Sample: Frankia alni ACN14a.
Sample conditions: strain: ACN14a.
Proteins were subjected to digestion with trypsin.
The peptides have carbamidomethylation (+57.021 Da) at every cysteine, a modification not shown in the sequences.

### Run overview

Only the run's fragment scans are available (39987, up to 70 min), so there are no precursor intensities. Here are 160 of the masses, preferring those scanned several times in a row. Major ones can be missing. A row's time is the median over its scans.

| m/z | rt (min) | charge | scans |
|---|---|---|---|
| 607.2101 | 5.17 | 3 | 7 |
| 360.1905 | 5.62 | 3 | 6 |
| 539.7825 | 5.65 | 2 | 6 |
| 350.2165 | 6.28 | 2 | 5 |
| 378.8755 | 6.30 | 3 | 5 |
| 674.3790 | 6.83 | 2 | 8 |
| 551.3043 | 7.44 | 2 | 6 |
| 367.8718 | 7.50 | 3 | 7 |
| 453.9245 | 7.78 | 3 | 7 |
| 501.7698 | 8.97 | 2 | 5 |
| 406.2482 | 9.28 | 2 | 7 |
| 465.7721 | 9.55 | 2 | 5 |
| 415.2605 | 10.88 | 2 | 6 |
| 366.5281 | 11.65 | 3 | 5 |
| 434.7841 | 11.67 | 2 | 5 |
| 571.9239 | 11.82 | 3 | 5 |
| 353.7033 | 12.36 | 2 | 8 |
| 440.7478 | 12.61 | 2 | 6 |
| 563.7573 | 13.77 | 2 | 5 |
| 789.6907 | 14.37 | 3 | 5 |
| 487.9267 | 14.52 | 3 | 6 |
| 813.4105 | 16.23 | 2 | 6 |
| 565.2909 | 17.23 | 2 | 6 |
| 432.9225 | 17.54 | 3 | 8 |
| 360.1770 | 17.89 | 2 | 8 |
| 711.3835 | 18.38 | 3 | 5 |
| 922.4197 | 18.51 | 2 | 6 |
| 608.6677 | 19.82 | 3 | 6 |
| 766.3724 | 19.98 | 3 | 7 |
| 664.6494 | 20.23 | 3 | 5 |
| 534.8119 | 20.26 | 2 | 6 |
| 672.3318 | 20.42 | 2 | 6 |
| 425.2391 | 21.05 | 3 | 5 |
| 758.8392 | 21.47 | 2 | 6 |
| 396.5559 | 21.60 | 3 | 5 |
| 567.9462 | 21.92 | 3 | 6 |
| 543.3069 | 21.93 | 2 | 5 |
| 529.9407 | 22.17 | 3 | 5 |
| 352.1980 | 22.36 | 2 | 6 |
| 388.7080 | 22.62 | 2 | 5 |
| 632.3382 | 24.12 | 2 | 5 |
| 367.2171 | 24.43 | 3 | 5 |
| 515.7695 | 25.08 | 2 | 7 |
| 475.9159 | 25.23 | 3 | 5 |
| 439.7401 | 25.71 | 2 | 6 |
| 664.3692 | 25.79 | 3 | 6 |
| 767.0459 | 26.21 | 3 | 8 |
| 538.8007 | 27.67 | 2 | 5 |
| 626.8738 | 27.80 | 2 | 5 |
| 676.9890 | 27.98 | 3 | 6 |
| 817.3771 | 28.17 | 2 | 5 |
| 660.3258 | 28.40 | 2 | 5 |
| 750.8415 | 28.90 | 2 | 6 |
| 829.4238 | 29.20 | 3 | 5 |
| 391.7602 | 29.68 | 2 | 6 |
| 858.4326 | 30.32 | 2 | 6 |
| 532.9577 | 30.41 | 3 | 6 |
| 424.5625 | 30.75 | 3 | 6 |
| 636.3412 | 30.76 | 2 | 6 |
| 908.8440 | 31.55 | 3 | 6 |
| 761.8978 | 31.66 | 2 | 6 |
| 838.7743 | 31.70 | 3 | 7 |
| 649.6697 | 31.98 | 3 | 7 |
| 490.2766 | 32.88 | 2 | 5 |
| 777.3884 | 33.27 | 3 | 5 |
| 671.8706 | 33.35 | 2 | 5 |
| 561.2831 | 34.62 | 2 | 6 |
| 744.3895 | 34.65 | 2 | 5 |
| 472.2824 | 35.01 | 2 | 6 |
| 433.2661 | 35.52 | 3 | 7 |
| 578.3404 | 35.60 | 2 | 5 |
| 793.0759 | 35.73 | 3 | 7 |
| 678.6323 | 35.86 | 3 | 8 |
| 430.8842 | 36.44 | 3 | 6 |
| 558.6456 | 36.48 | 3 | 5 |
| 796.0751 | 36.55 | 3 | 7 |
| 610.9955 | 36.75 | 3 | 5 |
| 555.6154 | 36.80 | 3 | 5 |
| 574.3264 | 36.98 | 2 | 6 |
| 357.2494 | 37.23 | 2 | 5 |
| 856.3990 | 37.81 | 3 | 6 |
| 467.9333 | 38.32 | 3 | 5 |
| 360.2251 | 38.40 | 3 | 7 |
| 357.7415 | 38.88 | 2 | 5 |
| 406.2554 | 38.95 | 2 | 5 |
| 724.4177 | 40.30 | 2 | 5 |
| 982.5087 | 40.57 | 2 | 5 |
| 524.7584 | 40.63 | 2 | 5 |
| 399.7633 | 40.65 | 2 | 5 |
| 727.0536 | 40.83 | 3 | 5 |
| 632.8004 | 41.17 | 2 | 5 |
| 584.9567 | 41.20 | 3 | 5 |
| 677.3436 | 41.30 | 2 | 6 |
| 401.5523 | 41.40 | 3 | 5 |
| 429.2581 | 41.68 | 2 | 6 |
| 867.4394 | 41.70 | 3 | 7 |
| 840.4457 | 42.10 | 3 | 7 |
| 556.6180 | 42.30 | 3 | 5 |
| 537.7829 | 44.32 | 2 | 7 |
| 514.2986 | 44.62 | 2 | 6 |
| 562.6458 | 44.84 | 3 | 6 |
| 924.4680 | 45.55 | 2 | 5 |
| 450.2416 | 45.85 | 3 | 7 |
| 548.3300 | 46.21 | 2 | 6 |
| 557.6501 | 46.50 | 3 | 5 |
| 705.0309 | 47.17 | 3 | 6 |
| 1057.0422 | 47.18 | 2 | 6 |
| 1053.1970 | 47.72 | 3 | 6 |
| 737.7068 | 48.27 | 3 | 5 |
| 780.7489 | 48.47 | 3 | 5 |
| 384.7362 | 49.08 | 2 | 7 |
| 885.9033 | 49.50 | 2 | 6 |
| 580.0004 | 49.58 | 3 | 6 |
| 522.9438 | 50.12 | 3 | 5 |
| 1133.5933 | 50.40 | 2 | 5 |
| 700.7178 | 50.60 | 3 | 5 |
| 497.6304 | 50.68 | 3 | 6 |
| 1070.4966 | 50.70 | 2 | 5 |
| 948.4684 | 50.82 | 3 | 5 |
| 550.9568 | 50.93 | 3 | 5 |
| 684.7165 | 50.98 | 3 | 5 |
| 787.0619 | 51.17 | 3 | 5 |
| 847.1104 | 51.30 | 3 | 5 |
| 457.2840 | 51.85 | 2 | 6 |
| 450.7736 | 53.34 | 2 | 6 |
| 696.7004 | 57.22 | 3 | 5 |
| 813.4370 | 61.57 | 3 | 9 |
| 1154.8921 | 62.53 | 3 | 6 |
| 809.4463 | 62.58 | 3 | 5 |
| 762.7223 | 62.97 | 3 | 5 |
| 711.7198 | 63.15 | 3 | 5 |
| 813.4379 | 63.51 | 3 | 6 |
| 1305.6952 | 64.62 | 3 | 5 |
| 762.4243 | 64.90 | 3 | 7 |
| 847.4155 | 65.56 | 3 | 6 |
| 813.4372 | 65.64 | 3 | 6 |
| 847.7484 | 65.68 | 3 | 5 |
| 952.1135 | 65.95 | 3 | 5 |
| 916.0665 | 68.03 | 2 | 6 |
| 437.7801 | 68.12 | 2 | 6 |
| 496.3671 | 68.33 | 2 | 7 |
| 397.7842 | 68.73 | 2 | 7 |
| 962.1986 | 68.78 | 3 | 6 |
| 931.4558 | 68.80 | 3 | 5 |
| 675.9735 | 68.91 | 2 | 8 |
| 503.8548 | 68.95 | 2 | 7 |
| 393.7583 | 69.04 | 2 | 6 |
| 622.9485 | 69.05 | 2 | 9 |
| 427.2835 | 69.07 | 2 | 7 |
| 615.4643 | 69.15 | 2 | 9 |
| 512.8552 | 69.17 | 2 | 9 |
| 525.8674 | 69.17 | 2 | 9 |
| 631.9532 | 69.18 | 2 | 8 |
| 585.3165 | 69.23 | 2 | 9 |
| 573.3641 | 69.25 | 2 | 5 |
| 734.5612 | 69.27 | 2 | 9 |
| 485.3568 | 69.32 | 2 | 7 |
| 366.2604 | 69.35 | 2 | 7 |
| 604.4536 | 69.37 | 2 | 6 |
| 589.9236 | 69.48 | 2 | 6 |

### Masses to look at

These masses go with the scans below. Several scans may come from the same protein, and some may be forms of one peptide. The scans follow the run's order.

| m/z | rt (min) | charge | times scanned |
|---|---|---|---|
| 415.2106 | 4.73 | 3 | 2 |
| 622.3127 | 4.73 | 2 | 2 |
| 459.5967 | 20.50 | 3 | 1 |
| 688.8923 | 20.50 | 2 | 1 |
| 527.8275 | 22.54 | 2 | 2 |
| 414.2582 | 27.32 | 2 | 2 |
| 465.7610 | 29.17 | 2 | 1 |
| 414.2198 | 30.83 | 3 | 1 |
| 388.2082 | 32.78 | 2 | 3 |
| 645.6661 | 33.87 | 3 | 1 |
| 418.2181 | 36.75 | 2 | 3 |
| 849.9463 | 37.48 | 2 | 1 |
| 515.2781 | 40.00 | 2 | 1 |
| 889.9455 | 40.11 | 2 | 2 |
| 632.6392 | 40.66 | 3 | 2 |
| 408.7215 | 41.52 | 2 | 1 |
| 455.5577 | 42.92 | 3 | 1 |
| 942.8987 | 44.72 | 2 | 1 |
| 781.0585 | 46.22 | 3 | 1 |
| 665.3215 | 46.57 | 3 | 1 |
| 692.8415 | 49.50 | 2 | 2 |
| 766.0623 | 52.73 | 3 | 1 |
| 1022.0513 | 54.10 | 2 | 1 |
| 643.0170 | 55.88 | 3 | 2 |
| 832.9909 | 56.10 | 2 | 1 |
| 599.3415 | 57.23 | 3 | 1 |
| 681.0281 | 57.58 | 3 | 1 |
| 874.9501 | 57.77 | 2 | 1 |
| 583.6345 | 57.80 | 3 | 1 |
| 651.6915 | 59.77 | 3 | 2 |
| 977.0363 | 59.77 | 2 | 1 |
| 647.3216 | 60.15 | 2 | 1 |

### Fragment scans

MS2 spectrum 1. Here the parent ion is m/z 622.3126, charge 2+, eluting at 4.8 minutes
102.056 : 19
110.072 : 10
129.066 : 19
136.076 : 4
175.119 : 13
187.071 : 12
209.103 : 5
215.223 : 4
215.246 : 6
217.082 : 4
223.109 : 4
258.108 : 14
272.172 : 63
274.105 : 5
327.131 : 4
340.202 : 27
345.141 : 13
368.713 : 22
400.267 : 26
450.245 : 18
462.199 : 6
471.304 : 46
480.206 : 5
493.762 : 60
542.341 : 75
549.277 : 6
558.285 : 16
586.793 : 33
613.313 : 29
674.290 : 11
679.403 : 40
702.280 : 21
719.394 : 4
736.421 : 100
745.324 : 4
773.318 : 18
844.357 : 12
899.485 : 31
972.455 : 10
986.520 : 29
What it could be:
1. AGESYGHAAKPR: 99%
Source protein: Arginine--tRNA ligase (argS, Q0RD93)
Interpreted peaks: Imm-E 102.06, Imm-H 110.07, b2 129.07, Imm-Y 136.08, y1 175.12, internal GE 187.07, internal HA 209.10, internal ES 217.08, b3 258.11, y2 272.17, internal GES 274.11, b4-H2O 327.13, y6++ 340.20, b4 345.14, y7++ 368.71, y3 400.27, y8++ 450.25, y4 471.30, y9++ 493.76, y5 542.34, y10-H2O++ 549.28, y10++ 558.29, y11++ 586.79, precursor-H2O++ 613.31, a7 674.29, y6 679.40, b7 702.28, y7-NH3 719.39, y7 736.42, a8 745.32, b8 773.32, b9 844.36, y8 899.49, b10 972.46, y9 986.52

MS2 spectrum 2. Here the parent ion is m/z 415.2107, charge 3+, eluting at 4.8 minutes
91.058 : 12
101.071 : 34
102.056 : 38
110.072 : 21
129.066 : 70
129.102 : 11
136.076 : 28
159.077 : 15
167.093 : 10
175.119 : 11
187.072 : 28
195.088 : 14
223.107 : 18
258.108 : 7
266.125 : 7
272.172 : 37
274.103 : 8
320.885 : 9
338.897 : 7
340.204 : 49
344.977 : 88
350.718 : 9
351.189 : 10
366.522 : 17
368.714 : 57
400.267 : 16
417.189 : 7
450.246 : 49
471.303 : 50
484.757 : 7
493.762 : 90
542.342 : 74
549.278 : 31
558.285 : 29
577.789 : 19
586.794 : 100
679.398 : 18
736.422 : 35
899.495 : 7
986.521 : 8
Same neutral mass as scan 1, in a different charge state and at about the same time. Recurring here: that scan's y6++, y7, y7++, y8++, y9, y9++, y10++ and y11++.
What it could be:
1. AGESYGHAAKPR: 99%
Source protein: Arginine--tRNA ligase (argS, Q0RD93)
Interpreted peaks: a2 101.07, Imm-E 102.06, Imm-H 110.07, b2 129.07, Imm-Y 136.08, internal GE-CO 159.08, internal GH-CO 167.09, y1 175.12, internal GE 187.07, internal GH 195.09, b3 258.11, internal GHA 266.13, y2 272.17, internal GES 274.10, y6++ 340.20, y7++ 368.71, y3 400.27, y8++ 450.25, y4 471.30, y9-H2O++ 484.76, y9++ 493.76, y5 542.34, y10-H2O++ 549.28, y10++ 558.29, y11-H2O++ 577.79, y11++ 586.79, y6 679.40, y7 736.42, y9 986.52

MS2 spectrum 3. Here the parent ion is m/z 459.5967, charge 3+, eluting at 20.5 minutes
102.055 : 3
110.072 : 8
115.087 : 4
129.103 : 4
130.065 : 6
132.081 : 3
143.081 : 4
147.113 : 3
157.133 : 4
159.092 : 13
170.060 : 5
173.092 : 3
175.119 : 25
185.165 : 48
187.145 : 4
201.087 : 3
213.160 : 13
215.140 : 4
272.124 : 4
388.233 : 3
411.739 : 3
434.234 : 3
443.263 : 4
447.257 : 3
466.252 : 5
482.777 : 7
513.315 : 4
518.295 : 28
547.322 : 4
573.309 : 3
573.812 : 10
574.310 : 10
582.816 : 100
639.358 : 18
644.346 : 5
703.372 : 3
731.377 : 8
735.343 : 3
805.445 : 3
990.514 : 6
What it could be:
1. VIEAAASLRGPHR: 99%
Source protein: Arginine--tRNA ligase (argS, Q0RD93)
Interpreted peaks: Imm-E 102.06, Imm-H 110.07, internal AA-CO 115.09, internal AA 143.08, internal EA-CO 173.09, y1 175.12, a2 185.17, internal EA 201.09, b2 213.16, internal EAA 272.12, y7++ 411.74, y8++ 447.26, y4 466.25, y9++ 482.78, y10++ 518.30, y11-H2O++ 573.81, y11-H2O++ isotope 574.31, y11++ 582.82, y12++ 639.36, y7-NH3 805.45

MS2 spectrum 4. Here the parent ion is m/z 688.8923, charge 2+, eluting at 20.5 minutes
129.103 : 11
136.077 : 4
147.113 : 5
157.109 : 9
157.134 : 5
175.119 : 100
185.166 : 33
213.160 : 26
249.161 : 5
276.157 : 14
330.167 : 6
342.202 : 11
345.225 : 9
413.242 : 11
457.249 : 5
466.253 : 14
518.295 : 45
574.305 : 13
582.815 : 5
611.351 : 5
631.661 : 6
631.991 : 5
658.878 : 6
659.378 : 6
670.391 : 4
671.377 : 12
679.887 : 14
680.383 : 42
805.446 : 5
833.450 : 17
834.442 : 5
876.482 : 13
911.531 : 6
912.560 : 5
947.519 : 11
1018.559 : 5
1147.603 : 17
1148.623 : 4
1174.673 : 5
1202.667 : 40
Same neutral mass as scan 3, in a different charge state and at about the same time. Recurring here: scan 3's b2, y1, y4, y10++ and y11++.
What it could be:
1. VIEAAASLRGPHR: 90%
Source protein: Arginine--tRNA ligase (argS, Q0RD93)
Interpreted peaks: y1-H2O 157.11, y1 175.12, a2 185.17, b2 213.16, b3 342.20, b4 413.24, y4 466.25, y10++ 518.30, y11-NH3++ 574.31, y11++ 582.82, precursor-H2O++ 679.89, precursor-NH3++ 680.38, y7-NH3 805.45, y8-NH3 876.48, b9 911.53, y9-NH3 947.52, y10-NH3 1018.56, y11-NH3 1147.60, a12 1174.67, b12 1202.67

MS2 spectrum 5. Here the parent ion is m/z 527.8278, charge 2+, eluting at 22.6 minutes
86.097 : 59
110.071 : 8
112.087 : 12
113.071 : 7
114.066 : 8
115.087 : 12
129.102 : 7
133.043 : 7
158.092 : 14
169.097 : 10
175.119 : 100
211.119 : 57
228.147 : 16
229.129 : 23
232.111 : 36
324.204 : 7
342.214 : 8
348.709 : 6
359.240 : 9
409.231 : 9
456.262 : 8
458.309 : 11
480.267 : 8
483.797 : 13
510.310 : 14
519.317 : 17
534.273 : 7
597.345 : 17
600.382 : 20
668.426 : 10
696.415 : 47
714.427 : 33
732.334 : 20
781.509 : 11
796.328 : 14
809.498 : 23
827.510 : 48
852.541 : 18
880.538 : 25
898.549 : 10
What it could be:
1. ARLNAAVIAR: 99%
Source protein: TfxG-like immunity protein against TfxA-like peptides (FRAAL3947, Q0RIS6)
Interpreted peaks: Imm-L/I 86.10, Imm-R-NH3 112.09, y1-NH3 158.09, y1 175.12, b2-NH3 211.12, b2 228.15, y2-NH3 229.13, b3-NH3 324.20, y3-NH3 342.21, b7++ 348.71, y3 359.24, y4 458.31, y9-NH3++ 483.80, precursor-NH3++ 519.32, b6 597.35, y6 600.38, b7 696.42, y7 714.43, a8 781.51, b8 809.50, y8 827.51, a9 852.54, b9 880.54

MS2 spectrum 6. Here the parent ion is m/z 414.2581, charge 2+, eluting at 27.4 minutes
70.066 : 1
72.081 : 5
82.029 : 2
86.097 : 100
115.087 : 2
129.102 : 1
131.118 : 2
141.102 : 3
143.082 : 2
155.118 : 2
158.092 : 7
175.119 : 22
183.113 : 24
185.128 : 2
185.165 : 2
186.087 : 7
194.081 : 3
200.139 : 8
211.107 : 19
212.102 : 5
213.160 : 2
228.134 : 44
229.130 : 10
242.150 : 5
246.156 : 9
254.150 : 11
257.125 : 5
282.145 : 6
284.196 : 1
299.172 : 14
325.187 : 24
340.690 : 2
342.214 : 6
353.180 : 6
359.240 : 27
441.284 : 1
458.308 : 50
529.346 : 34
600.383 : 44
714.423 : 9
Relative to scan 5, the neutral mass is about 227.14 Da lighter. Recurring here: scan 5's y1, y3, y4, y6 and y7.
What it could be:
1. LNAAVIAR: 99%
Source protein: TfxG-like immunity protein against TfxA-like peptides (FRAAL3947, Q0RIS6)
Interpreted peaks: Imm-V 72.08, Imm-L/I 86.10, internal AA-CO 115.09, internal AA 143.08, y1-NH3 158.09, y1 175.12, internal IA 185.13, internal VI-CO 185.17, internal NA 186.09, a2 200.14, b2-NH3 211.11, internal VI 213.16, b2 228.13, y2-NH3 229.13, internal AAV 242.15, y2 246.16, internal NAA 257.13, b3-NH3 282.15, internal AVI 284.20, b3 299.17, y3-NH3 342.21, b4-NH3 353.18, y3 359.24, y4-NH3 441.28, y4 458.31, y5 529.35, y6 600.38, y7 714.42

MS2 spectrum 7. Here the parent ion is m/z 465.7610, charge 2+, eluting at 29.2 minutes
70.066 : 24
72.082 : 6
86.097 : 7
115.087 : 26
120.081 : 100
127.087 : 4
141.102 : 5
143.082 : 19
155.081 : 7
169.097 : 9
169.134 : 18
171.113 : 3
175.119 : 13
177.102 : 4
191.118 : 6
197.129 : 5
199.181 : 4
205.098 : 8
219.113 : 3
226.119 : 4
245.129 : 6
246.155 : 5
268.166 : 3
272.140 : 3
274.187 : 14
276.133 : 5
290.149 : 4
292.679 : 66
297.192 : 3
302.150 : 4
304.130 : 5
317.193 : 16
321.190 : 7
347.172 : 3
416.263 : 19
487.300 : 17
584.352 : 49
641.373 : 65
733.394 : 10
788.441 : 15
What it could be:
1. AAFGPAVAAR: 99%
Source protein: TfxG-like immunity protein against TfxA-like peptides (FRAAL3947, Q0RIS6)
Interpreted peaks: Imm-P 70.07, Imm-V 72.08, a2 115.09, Imm-F 120.08, internal GP-CO 127.09, internal PA-CO 141.10, b2 143.08, internal GP 155.08, internal PA 169.10, internal AV 171.11, y1 175.12, internal FG-CO 177.10, internal AF-CO 191.12, internal FG 205.10, internal AF 219.11, internal GPA 226.12, y2 246.16, internal PAV 268.17, b3-H2O 272.14, internal AFG 276.13, b3 290.15, y6++ 292.68, internal FGP 302.15, y3 317.19, y7++ 321.19, b4 347.17, y4 416.26, y5 487.30, y6 584.35, y7 641.37, y8 788.44

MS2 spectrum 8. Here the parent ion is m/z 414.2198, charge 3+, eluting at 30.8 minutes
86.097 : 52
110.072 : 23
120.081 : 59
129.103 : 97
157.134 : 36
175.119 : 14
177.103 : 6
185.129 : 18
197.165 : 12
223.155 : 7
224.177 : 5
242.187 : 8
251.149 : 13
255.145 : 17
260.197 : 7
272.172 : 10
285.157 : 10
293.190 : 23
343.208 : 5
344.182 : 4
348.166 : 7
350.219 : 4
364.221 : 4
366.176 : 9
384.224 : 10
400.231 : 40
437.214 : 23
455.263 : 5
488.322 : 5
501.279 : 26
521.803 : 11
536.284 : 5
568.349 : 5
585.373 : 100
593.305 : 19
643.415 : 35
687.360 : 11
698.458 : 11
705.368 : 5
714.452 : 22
What it could be:
1. HLDAVGFTGAPR: 99%
Source protein: TfxG-like immunity protein against TfxA-like peptides (FRAAL3947, Q0RIS6)
Interpreted peaks: Imm-L/I 86.10, Imm-H 110.07, Imm-F 120.08, y1 175.12, a2 223.16, b2 251.15, y2-NH3 255.15, y2 272.17, y3 343.21, y7-H2O++ 344.18, b3-H2O 348.17, b3 366.18, y4 400.23, b4 437.21, y5 501.28, b5 536.28, b6 593.31, y7-H2O 687.36, y7 705.37

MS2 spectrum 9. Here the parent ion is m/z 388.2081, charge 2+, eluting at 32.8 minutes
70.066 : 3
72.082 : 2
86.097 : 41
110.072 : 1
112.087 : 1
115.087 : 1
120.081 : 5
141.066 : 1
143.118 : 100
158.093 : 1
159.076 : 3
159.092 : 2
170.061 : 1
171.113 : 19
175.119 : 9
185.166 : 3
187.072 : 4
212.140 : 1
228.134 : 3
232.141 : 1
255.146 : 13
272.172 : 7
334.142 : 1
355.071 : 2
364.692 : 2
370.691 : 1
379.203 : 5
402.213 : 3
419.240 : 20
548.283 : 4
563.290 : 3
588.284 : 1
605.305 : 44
What it could be:
1. GLGEFPR: 99%
Source protein: Arginine--tRNA ligase (argS, Q0RD93)
Interpreted peaks: Imm-P 70.07, Imm-L/I 86.10, Imm-R-NH3 112.09, Imm-F 120.08, a2 143.12, y1-NH3 158.09, internal GE-CO 159.08, b2 171.11, y1 175.12, internal GE 187.07, b3 228.13, y2-NH3 255.15, y2 272.17, internal GEF 334.14, precursor-H2O++ 379.20, y3-NH3 402.21, y3 419.24, y4 548.28, y5 605.31

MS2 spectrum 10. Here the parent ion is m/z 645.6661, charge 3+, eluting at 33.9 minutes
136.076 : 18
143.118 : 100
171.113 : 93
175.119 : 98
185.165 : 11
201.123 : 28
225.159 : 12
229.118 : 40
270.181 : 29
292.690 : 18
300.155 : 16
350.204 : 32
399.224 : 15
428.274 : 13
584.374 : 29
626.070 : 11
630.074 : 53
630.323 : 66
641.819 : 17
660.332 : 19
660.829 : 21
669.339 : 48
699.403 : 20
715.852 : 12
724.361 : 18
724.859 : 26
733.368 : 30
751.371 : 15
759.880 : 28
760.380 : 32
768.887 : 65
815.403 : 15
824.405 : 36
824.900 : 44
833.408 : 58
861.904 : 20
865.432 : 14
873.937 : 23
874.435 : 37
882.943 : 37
What it could be:
1. AVVEAQGFTAFDDRPRR: 99%
Source protein: TfxG-like immunity protein against TfxA-like peptides (FRAAL3947, Q0RIS6)
Interpreted peaks: a2 143.12, b2 171.11, y1 175.12, internal VE-CO 201.12, internal VE 229.12, b3 270.18, y4++ 292.69, internal VEA 300.16, y5++ 350.20, b4 399.22, y3 428.27, y4 584.37, y11-H2O++ 660.33, y11-NH3++ 660.83, y11++ 669.34, y5 699.40, y12-H2O++ 724.36, y12-NH3++ 724.86, y12++ 733.37, y13-H2O++ 759.88, y13-NH3++ 760.38, y13++ 768.89, y14-H2O++ 824.41, y14-NH3++ 824.90, y14++ 833.41, y15-H2O++ 873.94, y15-NH3++ 874.44, y15++ 882.94

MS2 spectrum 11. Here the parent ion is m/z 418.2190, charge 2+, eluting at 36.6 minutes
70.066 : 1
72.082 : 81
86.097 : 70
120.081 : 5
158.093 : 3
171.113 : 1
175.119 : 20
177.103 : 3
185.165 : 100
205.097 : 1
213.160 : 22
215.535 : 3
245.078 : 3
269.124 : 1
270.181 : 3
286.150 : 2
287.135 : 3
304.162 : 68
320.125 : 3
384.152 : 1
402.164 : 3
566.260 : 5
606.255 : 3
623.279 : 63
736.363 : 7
What it could be:
1. VLGFDER: 99%
Source protein: TfxG-like immunity protein against TfxA-like peptides (FRAAL3947, Q0RIS6)
Interpreted peaks: Imm-V 72.08, Imm-L/I 86.10, Imm-F 120.08, y1-NH3 158.09, internal LG 171.11, y1 175.12, internal GF-CO 177.10, a2 185.17, internal GF 205.10, b2 213.16, internal DE 245.08, b3 270.18, y2-H2O 286.15, y2-NH3 287.14, y2 304.16, internal GFD 320.13, y3-NH3 402.16, y4 566.26, y5-NH3 606.26, y5 623.28, y6 736.36

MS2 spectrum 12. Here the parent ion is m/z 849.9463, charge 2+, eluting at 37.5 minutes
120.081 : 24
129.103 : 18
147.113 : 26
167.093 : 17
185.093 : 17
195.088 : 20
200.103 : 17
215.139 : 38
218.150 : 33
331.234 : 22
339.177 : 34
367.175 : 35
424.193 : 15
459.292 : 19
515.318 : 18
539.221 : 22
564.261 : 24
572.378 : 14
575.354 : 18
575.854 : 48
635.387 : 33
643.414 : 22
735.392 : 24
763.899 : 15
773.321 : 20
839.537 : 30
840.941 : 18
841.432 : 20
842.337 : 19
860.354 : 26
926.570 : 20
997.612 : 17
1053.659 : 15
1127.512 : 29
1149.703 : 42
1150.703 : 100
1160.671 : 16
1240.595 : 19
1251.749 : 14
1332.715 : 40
What it could be:
1. TAGHGDYASPVALQLAK: 99%
Source protein: Arginine--tRNA ligase (argS, Q0RD93)
Interpreted peaks: y1-H2O 129.10, y1 147.11, internal GH-CO 167.09, internal SP 185.09, internal GH 195.09, y2 218.15, y3 331.23, a4 339.18, b4 367.18, b5 424.19, y4 459.29, b6 539.22, b12++ 564.26, y5 572.38, y6 643.41, y14++ 735.39, y15++ 763.90, b8 773.32, y8 839.54, precursor-H2O++ 840.94, precursor-NH3++ 841.43, b9-H2O 842.34, b9 860.35, y9 926.57, y10 997.61, b12 1127.51, y11 1160.67, b13 1240.60, y13 1332.72

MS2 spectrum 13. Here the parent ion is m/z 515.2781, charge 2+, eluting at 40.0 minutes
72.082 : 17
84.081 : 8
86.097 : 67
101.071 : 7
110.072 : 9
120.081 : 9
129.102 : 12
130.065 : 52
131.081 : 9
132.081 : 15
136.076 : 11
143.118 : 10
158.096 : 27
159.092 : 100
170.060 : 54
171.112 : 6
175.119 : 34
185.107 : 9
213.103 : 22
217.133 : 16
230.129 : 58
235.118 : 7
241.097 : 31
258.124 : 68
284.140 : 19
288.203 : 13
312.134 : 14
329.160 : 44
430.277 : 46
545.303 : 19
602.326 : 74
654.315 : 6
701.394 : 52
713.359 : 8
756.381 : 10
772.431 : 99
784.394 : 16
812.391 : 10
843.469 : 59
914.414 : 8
What it could be:
1. WAAVGDALAR: 99%
Source protein: Arginine--tRNA ligase (argS, Q0RD93)
Interpreted peaks: Imm-V 72.08, Imm-L/I 86.10, internal AV-CO 143.12, Imm-W 159.09, internal AV 171.11, y1 175.12, a2 230.13, b2 258.12, b3 329.16, y4 430.28, y5 545.30, y6 602.33, y7 701.39, y8 772.43, b8 784.39, y9 843.47

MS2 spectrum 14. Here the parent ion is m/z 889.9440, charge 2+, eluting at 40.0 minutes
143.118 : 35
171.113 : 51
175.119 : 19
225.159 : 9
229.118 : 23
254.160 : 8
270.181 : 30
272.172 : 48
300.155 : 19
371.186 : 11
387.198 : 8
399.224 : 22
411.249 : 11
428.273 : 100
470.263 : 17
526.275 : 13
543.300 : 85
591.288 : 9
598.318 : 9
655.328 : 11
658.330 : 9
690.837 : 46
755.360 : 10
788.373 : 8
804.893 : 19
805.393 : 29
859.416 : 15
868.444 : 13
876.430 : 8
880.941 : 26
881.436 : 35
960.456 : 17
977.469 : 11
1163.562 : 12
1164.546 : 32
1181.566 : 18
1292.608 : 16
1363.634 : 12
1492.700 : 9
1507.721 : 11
Relative to scan 10, the neutral mass is about 156.10 Da lighter. Shared peaks include that scan's b2, b3, b4 and y1. Shifted by that mass, divided by the ion's charge: scan 10's y3 to 272.17 (y2 here), y4 to 428.27 (y3 here), y5 to 543.30 (y4 here), y11++ to 591.29 (y10++ here), y13++ to 690.84 (y12++ here).
What it could be:
1. AVVEAQGFTAFDDRPR: 99%
Source protein: TfxG-like immunity protein against TfxA-like peptides (FRAAL3947, Q0RIS6)
Interpreted peaks: a2 143.12, b2 171.11, y1 175.12, internal VE 229.12, y2-H2O 254.16, b3 270.18, y2 272.17, internal VEA 300.16, b4 399.22, y3-NH3 411.25, y3 428.27, b5 470.26, y4-NH3 526.28, y4 543.30, y10++ 591.29, b6 598.32, y5 658.33, y12++ 690.84, y13++ 755.36, y6-NH3 788.37, y14++ 804.89, y6 805.39, y7-NH3 859.42, y7 876.43, precursor-H2O++ 880.94, precursor-NH3++ 881.44, y8-NH3 960.46, y8 977.47, y10-H2O 1163.56, y10-NH3 1164.55, y10 1181.57, y11-NH3 1292.61, y12-NH3 1363.63, y13-NH3 1492.70, b14 1507.72

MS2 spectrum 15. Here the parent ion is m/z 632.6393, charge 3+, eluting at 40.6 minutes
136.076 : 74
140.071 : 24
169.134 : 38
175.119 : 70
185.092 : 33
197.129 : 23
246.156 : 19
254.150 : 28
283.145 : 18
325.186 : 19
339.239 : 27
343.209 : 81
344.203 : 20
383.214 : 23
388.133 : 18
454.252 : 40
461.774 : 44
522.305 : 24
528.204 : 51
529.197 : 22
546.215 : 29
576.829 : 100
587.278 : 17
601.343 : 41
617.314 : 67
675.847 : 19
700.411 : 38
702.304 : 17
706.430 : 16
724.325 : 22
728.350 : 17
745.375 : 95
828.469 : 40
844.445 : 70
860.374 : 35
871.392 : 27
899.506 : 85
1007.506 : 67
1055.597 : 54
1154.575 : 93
What it could be:
1. QTSDNPVFYVQYAHAR: 99%
Source protein: Arginine--tRNA ligase (argS, Q0RD93)
Interpreted peaks: Imm-Y 136.08, internal PV-CO 169.13, y1 175.12, internal PV 197.13, y2 246.16, y3 383.21, y4 454.25, b5-H2O 528.20, b5 546.22, y5 617.31, y11++ 675.85, b7-H2O 724.33, y6-NH3 728.35, y6 745.38, y7 844.45, b8-H2O 871.39, y8 1007.51, y9 1154.58

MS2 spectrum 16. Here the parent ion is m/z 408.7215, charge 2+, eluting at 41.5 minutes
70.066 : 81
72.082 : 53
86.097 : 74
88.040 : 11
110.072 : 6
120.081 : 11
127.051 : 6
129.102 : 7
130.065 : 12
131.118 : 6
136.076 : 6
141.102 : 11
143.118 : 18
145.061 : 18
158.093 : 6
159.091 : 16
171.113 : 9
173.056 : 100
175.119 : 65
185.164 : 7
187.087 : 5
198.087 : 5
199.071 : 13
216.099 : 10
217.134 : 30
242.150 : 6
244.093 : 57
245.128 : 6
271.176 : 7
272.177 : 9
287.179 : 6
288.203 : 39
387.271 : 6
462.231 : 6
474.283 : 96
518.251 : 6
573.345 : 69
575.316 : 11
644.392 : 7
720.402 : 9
What it could be:
1. DGAVWLR: 99%
Source protein: Arginine--tRNA ligase (argS, Q0RD93)
Interpreted peaks: Imm-V 72.08, Imm-L/I 86.10, a1 88.04, internal AV-CO 143.12, a2 145.06, y1-NH3 158.09, Imm-W 159.09, internal AV 171.11, b2 173.06, y1 175.12, a3 216.10, b3 244.09, y2-NH3 271.18, y4++ 287.18, y2 288.20, y3 474.28, y4 573.35, y5 644.39

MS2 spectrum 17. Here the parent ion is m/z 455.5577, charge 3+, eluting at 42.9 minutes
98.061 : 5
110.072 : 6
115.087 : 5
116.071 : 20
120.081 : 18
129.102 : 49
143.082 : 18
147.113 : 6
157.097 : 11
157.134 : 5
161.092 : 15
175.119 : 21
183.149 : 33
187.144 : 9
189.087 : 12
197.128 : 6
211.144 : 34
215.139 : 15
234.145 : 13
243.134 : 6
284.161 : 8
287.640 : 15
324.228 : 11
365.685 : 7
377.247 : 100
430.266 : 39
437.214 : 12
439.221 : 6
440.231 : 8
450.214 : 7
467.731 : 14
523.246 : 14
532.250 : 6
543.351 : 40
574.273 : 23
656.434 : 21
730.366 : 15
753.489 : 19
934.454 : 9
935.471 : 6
What it could be:
1. STLEGFGVHFDR: 99%
Source protein: Arginine--tRNA ligase (argS, Q0RD93)
Interpreted peaks: Imm-H 110.07, Imm-F 120.08, a2 161.09, y1 175.12, b2 189.09, b3-H2O 284.16, y4++ 287.64, y6++ 365.69, y3 437.21, y7++ 439.22, y8++ 467.73, y9-H2O++ 523.25, y9++ 532.25, y4 574.27, y6 730.37, y8 934.45
Probably mixed in: GVPLLPVSK, charge 2, m/z 455.29; its peaks: y1 147.11, b2 157.10, y2 234.15, y4 430.27, y5 543.35, y6 656.43, y7 753.49

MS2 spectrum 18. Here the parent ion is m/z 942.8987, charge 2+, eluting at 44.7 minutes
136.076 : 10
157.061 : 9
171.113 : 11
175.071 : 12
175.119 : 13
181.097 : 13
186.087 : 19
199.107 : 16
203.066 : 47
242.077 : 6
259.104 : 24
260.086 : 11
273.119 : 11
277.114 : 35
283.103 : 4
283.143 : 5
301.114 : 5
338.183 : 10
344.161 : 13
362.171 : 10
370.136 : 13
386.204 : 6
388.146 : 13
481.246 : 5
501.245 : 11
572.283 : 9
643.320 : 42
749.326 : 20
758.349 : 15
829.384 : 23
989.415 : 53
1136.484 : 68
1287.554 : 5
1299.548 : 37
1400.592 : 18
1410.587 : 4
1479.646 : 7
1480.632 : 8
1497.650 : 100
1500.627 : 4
What it could be:
1. SDGQPTYFCADAAYYR: 99%
Source protein: Arginine--tRNA ligase (argS, Q0RD93)
Interpreted peaks: Imm-Y 136.08, internal PT-CO 171.11, a2 175.07, y1 175.12, internal PT-H2O 181.10, internal GQ 186.09, internal PT 199.11, b2 203.07, b3-H2O 242.08, b3 260.09, internal GQP 283.14, internal DGQ 301.11, y2 338.18, internal PTY-H2O 344.16, internal PTY 362.17, b4-H2O 370.14, b4 388.15, y3 501.25, y4 572.28, y5 643.32, y12++ 749.33, y6 758.35, y7 829.38, y8 989.42, y9 1136.48, y10 1299.55, y11 1400.59, y12-H2O 1479.65, y12-NH3 1480.63, y12 1497.65

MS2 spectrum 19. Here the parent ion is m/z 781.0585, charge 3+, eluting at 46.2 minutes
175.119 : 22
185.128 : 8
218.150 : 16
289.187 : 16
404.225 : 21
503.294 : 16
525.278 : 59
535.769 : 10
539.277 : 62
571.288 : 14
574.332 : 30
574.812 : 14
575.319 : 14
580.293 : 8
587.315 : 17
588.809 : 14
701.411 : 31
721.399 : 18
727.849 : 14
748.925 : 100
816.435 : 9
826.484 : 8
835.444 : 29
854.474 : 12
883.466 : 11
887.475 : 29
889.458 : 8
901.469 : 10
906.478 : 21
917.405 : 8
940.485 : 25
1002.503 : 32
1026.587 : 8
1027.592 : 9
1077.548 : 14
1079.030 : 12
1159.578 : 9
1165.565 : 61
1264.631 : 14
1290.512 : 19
What it could be:
1. AIDDLRAQGHVYDADGAVWLR: 99%
Source protein: Arginine--tRNA ligase (argS, Q0RD93)
Interpreted peaks: y1 175.12, b2 185.13, b10++ 539.28, b11-NH3++ 580.29, b11++ 588.81, y6 701.41, b13++ 727.85, y7 816.44, b8 883.47, y8 887.48, b9 940.49, y9 1002.50, b10 1077.55, y19++ 1079.03, b11-NH3 1159.58, y10 1165.57, y11 1264.63
Probably mixed in: YLHESDATEEDFANFAVTQR, charge 3, m/z 781.69; its peaks: y3 404.23, y4 503.29, y5 574.33, y6 721.40, y7 835.44, y8 906.48, b8 917.41, b11 1290.51

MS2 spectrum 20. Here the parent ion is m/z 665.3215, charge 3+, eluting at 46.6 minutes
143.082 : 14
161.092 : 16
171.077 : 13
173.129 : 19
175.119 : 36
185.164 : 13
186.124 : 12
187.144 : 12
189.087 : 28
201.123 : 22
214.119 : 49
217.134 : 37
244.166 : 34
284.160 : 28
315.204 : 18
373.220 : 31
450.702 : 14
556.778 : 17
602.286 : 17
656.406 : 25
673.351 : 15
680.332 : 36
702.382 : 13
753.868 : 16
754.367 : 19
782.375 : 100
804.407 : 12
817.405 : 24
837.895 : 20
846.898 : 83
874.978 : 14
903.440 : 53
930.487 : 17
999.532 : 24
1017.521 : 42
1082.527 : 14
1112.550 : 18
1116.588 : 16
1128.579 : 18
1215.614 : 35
Against scan 17, the neutral mass is about 629.29 Da heavier. The peaks in common include scan 17's b2 and y1. Moved by the same mass, divided by the ion's charge: that scan's y4++ to 602.29 (y9++ here), y6++ to 680.33 (y11++ here), y7++ to 753.87 (y12++ here), y8++ to 782.38 (y13++ here), y9++ to 846.90 (y14++ here).
What it could be:
1. STLEGFGVHFDRWASER: 99%
Source protein: Arginine--tRNA ligase (argS, Q0RD93)
Interpreted peaks: a2 161.09, b2-H2O 171.08, y1 175.12, b2 189.09, b3-H2O 284.16, y9++ 602.29, y11++ 680.33, y12++ 753.87, y12++ isotope 754.37, y13++ 782.38, y6 804.41, y14-H2O++ 837.90, y14++ 846.90, y15++ 903.44

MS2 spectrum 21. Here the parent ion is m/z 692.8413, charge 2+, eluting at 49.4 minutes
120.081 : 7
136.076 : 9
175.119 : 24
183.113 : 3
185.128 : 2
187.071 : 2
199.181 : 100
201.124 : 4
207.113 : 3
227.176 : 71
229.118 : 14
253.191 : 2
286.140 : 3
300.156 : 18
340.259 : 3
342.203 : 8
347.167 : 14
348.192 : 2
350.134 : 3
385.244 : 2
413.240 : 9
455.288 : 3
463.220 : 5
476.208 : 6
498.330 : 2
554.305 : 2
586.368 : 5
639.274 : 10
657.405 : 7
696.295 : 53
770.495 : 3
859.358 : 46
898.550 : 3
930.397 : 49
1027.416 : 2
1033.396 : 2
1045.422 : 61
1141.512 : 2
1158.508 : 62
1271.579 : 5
What it could be:
1. LLLDAYGYEGDR: 99%
Source protein: TfxG-like immunity protein against TfxA-like peptides (FRAAL3947, Q0RIS6)
Interpreted peaks: Imm-Y 136.08, y1 175.12, internal DA 187.07, a2 199.18, internal LD-CO 201.12, b2 227.18, internal LD 229.12, internal LDA 300.16, b3 340.26, internal LLD 342.20, y3 347.17, internal DAY 350.13, internal LLDA 413.24, b4 455.29, internal LDAY 463.22, y4 476.21, y5 639.27, y6 696.30, y7 859.36, y8 930.40, y9-H2O 1027.42, y9 1045.42, y10 1158.51, y11 1271.58
Probably mixed in: SHSVDSSDM[+15.9949]AFQIAGGLALR, charge 3, m/z 693.34; its peaks: y6 586.37, y7 657.41, y9 898.55, b10 1033.40

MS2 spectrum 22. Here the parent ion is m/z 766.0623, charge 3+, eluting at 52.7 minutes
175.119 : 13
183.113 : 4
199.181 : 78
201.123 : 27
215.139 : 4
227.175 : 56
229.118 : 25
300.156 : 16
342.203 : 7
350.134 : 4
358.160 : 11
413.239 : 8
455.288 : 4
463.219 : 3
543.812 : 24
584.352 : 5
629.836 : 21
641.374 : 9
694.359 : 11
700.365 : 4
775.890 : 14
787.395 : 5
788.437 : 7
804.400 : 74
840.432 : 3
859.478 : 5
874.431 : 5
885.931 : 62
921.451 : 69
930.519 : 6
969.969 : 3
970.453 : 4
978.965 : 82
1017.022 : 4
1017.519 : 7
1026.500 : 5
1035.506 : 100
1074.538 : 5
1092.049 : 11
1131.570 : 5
Against scan 21, the neutral mass is about 911.50 Da heavier. Shared peaks include that scan's b2, b4 and y1.
What it could be:
1. LLLDAYGYEGDRAAFGPAVAAR: 99%
Source protein: TfxG-like immunity protein against TfxA-like peptides (FRAAL3947, Q0RIS6)
Interpreted peaks: y1 175.12, a2 199.18, internal LD-CO 201.12, b2 227.18, internal LD 229.12, internal LDA 300.16, internal LLD 342.20, internal DAY 350.13, internal LLDA 413.24, b4 455.29, internal LDAY 463.22, y11++ 543.81, y6 584.35, y13++ 629.84, y7 641.37, y14++ 694.36, y15++ 775.89, y8 788.44, y16++ 804.40, y9 859.48, y17++ 885.93, y18++ 921.45, y10 930.52, y19-NH3++ 970.45, y19++ 978.97, y20-H2O++ 1026.50, y20++ 1035.51, y21++ 1092.05

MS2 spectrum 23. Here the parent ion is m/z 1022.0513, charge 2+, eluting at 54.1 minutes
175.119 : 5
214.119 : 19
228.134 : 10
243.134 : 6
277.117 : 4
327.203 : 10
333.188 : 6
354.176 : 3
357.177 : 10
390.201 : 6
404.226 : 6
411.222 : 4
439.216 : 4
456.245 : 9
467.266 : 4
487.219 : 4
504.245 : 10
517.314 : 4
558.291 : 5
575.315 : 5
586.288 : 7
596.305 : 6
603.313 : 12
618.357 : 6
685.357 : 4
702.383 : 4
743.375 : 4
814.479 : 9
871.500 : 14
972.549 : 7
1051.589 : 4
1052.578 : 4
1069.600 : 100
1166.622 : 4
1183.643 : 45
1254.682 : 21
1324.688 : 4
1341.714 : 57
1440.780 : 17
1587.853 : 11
What it could be:
1. VNLEFVSANPTGPVTLASAR: 99%
Source protein: Arginine--tRNA ligase (argS, Q0RD93)
Interpreted peaks: y1 175.12, b2 214.12, internal NL 228.13, internal LE 243.13, internal EF 277.12, b3 327.20, y3 333.19, internal NLE 357.18, internal LEF 390.20, y4 404.23, b4-NH3 439.22, b4 456.25, internal NLEF 504.25, y5 517.31, a5 575.32, b5-NH3 586.29, b5 603.31, y6 618.36, b6-NH3 685.36, b6 702.38, y8 814.48, y9 871.50, y10 972.55, y11-H2O 1051.59, y11-NH3 1052.58, y11 1069.60, y12-NH3 1166.62, y12 1183.64, y13 1254.68, y14-NH3 1324.69, y14 1341.71, y15 1440.78, y16 1587.85

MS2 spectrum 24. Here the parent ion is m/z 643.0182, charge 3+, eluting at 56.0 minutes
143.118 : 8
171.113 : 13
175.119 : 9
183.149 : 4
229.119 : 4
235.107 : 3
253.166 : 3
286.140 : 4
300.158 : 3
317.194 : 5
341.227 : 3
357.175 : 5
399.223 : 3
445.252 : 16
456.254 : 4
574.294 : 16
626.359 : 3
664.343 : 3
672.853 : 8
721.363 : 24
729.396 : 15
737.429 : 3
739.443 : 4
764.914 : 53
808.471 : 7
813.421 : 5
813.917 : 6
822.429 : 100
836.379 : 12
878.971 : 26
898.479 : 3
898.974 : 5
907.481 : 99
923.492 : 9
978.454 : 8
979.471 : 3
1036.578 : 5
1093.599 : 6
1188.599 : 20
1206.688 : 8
What it could be:
1. LGIDALRPIAADFEQAAR: 99%
Source protein: TfxG-like immunity protein against TfxA-like peptides (FRAAL3947, Q0RIS6)
Interpreted peaks: a2 143.12, b2 171.11, y1 175.12, internal ID 229.12, internal GID 286.14, y3 317.19, internal ALR 341.23, internal GIDA 357.18, b4 399.22, y4 445.25, internal DALR 456.25, y5 574.29, y12-NH3++ 664.34, y12++ 672.85, y6 721.36, y13++ 729.40, b7 739.44, y14++ 764.91, y15-H2O++ 813.42, y15-NH3++ 813.92, y15++ 822.43, y16++ 878.97, y17-H2O++ 898.48, y17-NH3++ 898.97, y17++ 907.48, y11 1188.60, b12 1206.69

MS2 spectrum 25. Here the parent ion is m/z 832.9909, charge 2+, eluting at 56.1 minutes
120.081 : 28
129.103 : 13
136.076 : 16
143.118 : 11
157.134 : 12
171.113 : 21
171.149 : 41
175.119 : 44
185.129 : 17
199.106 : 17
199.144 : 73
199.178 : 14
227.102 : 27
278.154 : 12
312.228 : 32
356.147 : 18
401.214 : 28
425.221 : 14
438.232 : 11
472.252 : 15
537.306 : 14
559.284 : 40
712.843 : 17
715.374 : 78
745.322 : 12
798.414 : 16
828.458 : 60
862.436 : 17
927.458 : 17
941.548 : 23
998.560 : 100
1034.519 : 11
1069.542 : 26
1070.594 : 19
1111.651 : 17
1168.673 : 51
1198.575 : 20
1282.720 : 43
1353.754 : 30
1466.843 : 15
What it could be:
1. VVLANGLGLLGVSAPER: 99%
Source protein: Arginine--tRNA ligase (argS, Q0RD93)
Interpreted peaks: internal GL-CO 143.12, internal LA-CO 157.13, internal GL 171.11, a2 171.15, y1 175.12, internal LA 185.13, internal PE-CO 199.11, b2 199.14, internal PE 227.10, b3 312.23, y3 401.21, y4 472.25, b6-NH3 537.31, y5 559.28, y7 715.37, y8 828.46, y9 941.55, y10 998.56, y11 1111.65, y12 1168.67, y13 1282.72, y14 1353.75, y15 1466.84

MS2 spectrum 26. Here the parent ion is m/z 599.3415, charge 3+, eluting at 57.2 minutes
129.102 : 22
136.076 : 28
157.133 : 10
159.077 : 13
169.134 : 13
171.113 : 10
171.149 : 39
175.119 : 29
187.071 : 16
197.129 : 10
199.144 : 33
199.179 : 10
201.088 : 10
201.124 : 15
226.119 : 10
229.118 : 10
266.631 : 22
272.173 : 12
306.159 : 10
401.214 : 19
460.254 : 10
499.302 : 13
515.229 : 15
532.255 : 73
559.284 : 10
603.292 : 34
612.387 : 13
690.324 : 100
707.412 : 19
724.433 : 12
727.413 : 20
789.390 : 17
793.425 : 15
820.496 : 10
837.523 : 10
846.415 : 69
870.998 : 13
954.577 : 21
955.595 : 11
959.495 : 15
Against scan 25, this peptide measures about 131.04 Da heavier. Shared peaks include that scan's b2. Moved by the same mass: that scan's y1 to 306.16 (y2 here), y3 to 532.26 (y4 here), y4 to 603.29 (y5 here), y5 to 690.32 (y6 here), y7 to 846.42 (y8 here).
What it could be:
1. VVLANGLGLLGVSAPERM: 99%
Source protein: Arginine--tRNA ligase (argS, Q0RD93)
Interpreted peaks: internal SA 159.08, internal GL 171.11, a2 171.15, b2 199.14, y4++ 266.63, y2 306.16, y4-NH3 515.23, y4 532.26, y5 603.29, y6 690.32, b8-NH3 707.41, b8 724.43, y7 789.39, b9-NH3 820.50, b9 837.52, y8 846.42, y9 959.50

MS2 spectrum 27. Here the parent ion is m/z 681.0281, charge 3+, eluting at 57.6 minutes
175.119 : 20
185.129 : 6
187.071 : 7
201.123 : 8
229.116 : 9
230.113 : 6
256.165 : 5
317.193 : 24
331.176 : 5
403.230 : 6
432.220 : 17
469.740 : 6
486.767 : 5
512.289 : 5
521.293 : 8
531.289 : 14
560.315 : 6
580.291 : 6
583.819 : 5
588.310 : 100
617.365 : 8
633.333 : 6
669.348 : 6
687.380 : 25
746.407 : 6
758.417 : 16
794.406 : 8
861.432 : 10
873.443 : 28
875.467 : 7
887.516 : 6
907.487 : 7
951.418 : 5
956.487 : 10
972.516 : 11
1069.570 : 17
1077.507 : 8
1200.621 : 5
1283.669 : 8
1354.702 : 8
What it could be:
1. AGTFLTLHDLVDAVGVDAAR: 99%
Source protein: Arginine--tRNA ligase (argS, Q0RD93)
Interpreted peaks: y1 175.12, internal DA 187.07, internal DL-CO 201.12, internal DL 229.12, b3 230.11, internal VGV 256.17, y3 317.19, y4 432.22, b9-H2O++ 469.74, y5 531.29, y6 588.31, b12-H2O++ 633.33, y13++ 669.35, y7 687.38, y8 758.42, y9 873.44, b9 956.49, y10 972.52, b10 1069.57, y12 1200.62, b12 1283.67, b13 1354.70

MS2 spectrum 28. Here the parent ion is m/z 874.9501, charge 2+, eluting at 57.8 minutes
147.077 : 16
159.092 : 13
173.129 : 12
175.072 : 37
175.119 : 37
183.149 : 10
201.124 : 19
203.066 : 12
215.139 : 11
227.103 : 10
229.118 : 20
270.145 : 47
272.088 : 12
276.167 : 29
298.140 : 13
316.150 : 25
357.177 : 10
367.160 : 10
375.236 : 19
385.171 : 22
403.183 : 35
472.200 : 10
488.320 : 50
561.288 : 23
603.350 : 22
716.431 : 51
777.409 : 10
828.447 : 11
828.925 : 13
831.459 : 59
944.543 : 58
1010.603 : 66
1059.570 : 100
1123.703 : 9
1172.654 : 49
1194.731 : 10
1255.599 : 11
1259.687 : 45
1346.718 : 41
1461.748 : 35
What it could be:
1. SSLDSSLDLDLDLVTR: 99%
Source protein: Arginine--tRNA ligase (argS, Q0RD93)
Interpreted peaks: a2 147.08, internal SL-CO 173.13, b2 175.07, y1 175.12, internal SL 201.12, internal DS 203.07, internal LD 229.12, b3-H2O 270.15, y2 276.17, internal SLD-H2O 298.14, internal SLD 316.15, y3 375.24, b4-H2O 385.17, b4 403.18, b5-H2O 472.20, y4 488.32, y5 603.35, y6 716.43, y7 831.46, y8 944.54, y9 1059.57, y10 1172.65, y11 1259.69, y12 1346.72, y13 1461.75

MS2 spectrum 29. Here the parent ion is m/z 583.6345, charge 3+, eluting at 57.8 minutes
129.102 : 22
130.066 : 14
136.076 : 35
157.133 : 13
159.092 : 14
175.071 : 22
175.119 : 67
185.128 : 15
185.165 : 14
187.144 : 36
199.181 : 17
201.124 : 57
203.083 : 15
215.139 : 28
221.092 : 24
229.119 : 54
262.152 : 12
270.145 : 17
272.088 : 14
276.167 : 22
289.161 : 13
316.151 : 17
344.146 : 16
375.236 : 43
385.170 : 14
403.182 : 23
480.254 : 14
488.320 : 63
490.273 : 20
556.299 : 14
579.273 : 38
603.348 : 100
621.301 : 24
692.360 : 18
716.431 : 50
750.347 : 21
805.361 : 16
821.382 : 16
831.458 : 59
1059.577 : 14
The same neutral mass as scan 28, at another charge and at about the same time. Recurring here: scan 28's y1, y2, y3, y4, y5, y6, y7 and y9.
What it could be:
1. SSLDSSLDLDLDLVTR: 99%
Source protein: Arginine--tRNA ligase (argS, Q0RD93)
Interpreted peaks: b2 175.07, y1 175.12, internal SL 201.12, internal LD 229.12, b3-H2O 270.15, y2 276.17, internal SLD 316.15, internal DLD 344.15, y3 375.24, b4-H2O 385.17, b4 403.18, y4 488.32, y5 603.35, y6 716.43, b8 805.36, y7 831.46, y9 1059.58

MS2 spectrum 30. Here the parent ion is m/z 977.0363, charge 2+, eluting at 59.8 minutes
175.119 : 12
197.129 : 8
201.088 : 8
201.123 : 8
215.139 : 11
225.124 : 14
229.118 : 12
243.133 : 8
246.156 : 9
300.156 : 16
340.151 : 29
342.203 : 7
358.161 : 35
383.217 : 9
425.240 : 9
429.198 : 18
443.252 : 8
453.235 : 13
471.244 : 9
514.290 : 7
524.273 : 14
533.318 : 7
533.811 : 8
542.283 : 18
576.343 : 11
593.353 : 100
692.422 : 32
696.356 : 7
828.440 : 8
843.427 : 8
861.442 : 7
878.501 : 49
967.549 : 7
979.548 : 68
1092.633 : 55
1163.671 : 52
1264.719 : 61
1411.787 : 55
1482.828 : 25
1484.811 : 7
What it could be:
1. ELDLAFTALTWVPLHAR: 99%
Source protein: TfxG-like immunity protein against TfxA-like peptides (FRAAL3947, Q0RIS6)
Interpreted peaks: y1 175.12, internal VP 197.13, internal LD-CO 201.12, a2 215.14, b2-H2O 225.12, internal LD 229.12, b2 243.13, y2 246.16, internal DLA 300.16, b3-H2O 340.15, internal LDL 342.20, b3 358.16, y3 383.22, a4 443.25, b4-H2O 453.24, b4 471.24, a5 514.29, b5-H2O 524.27, b5 542.28, y5 593.35, y6 692.42, b8-H2O 843.43, b8 861.44, y7 878.50, y8 979.55, y9 1092.63, y10 1163.67, y11 1264.72, y12 1411.79, y13 1482.83

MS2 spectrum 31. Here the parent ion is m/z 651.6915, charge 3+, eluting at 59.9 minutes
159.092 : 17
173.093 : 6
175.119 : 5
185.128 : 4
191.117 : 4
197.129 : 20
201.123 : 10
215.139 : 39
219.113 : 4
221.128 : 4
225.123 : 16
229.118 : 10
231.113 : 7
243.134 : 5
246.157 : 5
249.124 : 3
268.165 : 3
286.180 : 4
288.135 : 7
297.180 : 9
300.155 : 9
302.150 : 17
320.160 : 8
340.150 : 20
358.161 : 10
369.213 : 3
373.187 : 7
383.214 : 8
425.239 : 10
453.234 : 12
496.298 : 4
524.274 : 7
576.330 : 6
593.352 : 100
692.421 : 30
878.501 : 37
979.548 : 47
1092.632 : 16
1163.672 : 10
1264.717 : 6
Same neutral mass as scan 30, at another charge and at about the same time. The peaks in common include that scan's y3, y5, y6, y7, y8, y9, y10 and y11.
What it could be:
1. ELDLAFTALTWVPLHAR: 99%
Source protein: TfxG-like immunity protein against TfxA-like peptides (FRAAL3947, Q0RIS6)
Interpreted peaks: Imm-W 159.09, internal TA 173.09, y1 175.12, internal LA 185.13, internal AF-CO 191.12, internal VP 197.13, internal LD-CO 201.12, a2 215.14, internal AF 219.11, internal FT-CO 221.13, b2-H2O 225.12, internal LD 229.12, internal FT-H2O 231.11, b2 243.13, y2 246.16, internal FT 249.12, internal TW 288.14, y5++ 297.18, internal DLA 300.16, internal AFT-H2O 302.15, internal AFT 320.16, b3-H2O 340.15, b3 358.16, y3 383.21, b4-H2O 453.23, y4 496.30, b5-H2O 524.27, y5-NH3 576.33, y5 593.35, y6 692.42, y7 878.50, y8 979.55, y9 1092.63, y10 1163.67, y11 1264.72

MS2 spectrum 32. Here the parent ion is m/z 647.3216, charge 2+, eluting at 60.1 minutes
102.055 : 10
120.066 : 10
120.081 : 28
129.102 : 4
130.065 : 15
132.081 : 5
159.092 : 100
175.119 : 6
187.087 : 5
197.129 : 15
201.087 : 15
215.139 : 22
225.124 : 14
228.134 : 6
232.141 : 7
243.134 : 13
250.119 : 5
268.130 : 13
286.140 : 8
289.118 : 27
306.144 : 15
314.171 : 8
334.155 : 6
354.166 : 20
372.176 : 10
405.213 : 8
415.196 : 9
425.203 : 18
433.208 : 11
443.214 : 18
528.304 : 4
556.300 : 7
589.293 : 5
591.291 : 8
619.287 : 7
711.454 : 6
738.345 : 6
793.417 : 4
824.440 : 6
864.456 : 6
What it could be:
1. EIEALPSTFWT: 99%
Source protein: TfxG-like immunity protein against TfxA-like peptides (FRAAL3947, Q0RIS6)
Interpreted peaks: a1 102.06, y1 120.07, Imm-F 120.08, Imm-W 159.09, internal EA 201.09, a2 215.14, b2-H2O 225.12, b2 243.13, internal PST-H2O 268.13, internal PST 286.14, y2 306.14, internal IEA 314.17, internal FW 334.16, b3-H2O 354.17, b3 372.18, b4-H2O 425.20, internal PSTF 433.21, b4 443.21, a5 528.30, b5 556.30, internal PSTFW 619.29, y6 738.35

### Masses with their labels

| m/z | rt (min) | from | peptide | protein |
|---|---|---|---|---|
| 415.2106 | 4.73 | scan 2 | AGESYGHAAKPR | argS |
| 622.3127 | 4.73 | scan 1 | AGESYGHAAKPR | argS |
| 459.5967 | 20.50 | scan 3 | VIEAAASLRGPHR | argS |
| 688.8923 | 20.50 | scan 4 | VIEAAASLRGPHR | argS |
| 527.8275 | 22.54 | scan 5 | ARLNAAVIAR | TfxG-like immunity protein against TfxA-like peptides (Q0RIS6) |
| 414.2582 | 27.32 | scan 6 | LNAAVIAR | TfxG-like immunity protein against TfxA-like peptides (Q0RIS6) |
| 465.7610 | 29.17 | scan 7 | AAFGPAVAAR | TfxG-like immunity protein against TfxA-like peptides (Q0RIS6) |
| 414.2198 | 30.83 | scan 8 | HLDAVGFTGAPR | TfxG-like immunity protein against TfxA-like peptides (Q0RIS6) |
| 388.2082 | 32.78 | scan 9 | GLGEFPR | argS |
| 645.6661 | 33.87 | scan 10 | AVVEAQGFTAFDDRPRR | TfxG-like immunity protein against TfxA-like peptides (Q0RIS6) |
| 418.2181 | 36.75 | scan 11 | VLGFDER | TfxG-like immunity protein against TfxA-like peptides (Q0RIS6) |
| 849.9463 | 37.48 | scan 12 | TAGHGDYASPVALQLAK | argS |
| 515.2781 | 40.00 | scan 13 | WAAVGDALAR | argS |
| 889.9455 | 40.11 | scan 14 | AVVEAQGFTAFDDRPR | TfxG-like immunity protein against TfxA-like peptides (Q0RIS6) |
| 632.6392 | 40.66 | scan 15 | QTSDNPVFYVQYAHAR | argS |
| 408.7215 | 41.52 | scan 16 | DGAVWLR | argS |
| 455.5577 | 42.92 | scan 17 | STLEGFGVHFDR | argS |
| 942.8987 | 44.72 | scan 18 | SDGQPTYFCADAAYYR | argS |
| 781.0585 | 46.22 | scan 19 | AIDDLRAQGHVYDADGAVWLR | argS |
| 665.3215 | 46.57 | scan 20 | STLEGFGVHFDRWASER | argS |
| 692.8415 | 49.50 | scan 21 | LLLDAYGYEGDR | TfxG-like immunity protein against TfxA-like peptides (Q0RIS6) |
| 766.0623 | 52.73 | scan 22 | LLLDAYGYEGDRAAFGPAVAAR | TfxG-like immunity protein against TfxA-like peptides (Q0RIS6) |
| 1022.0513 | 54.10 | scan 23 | VNLEFVSANPTGPVTLASAR | argS |
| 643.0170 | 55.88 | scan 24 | LGIDALRPIAADFEQAAR | TfxG-like immunity protein against TfxA-like peptides (Q0RIS6) |
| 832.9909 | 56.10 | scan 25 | VVLANGLGLLGVSAPER | argS |
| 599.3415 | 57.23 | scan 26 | VVLANGLGLLGVSAPERM | argS |
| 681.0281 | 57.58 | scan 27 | AGTFLTLHDLVDAVGVDAAR | argS |
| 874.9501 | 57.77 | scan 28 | SSLDSSLDLDLDLVTR | argS |
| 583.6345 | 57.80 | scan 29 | SSLDSSLDLDLDLVTR | argS |
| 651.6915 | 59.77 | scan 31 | ELDLAFTALTWVPLHAR | TfxG-like immunity protein against TfxA-like peptides (Q0RIS6) |
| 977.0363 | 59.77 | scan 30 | ELDLAFTALTWVPLHAR | TfxG-like immunity protein against TfxA-like peptides (Q0RIS6) |
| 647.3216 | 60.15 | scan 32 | EIEALPSTFWT | TfxG-like immunity protein against TfxA-like peptides (Q0RIS6) |

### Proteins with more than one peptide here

- Scans 1, 2, 3, 4, 9, 12, 13, 15, 16, 17, 18, 19, 20, 23, 25, 26, 27, 28 and 29: 16 peptides of Arginine--tRNA ligase (argS, Q0RD93). These scans cover residues 38-54, 107-118, 122-151, 239-255, 266-286, 301-316, 379-398, 404-435, 471-490 and 535-552 of its 552 residues.
- Scans 5, 6, 7, 8, 10, 11, 14, 21, 22, 24, 30, 31 and 32: 12 peptides of TfxG-like immunity protein against TfxA-like peptides (FRAAL3947, Q0RIS6). These scans cover residues 18-36, 136-169 and 172-232 of its 232 residues.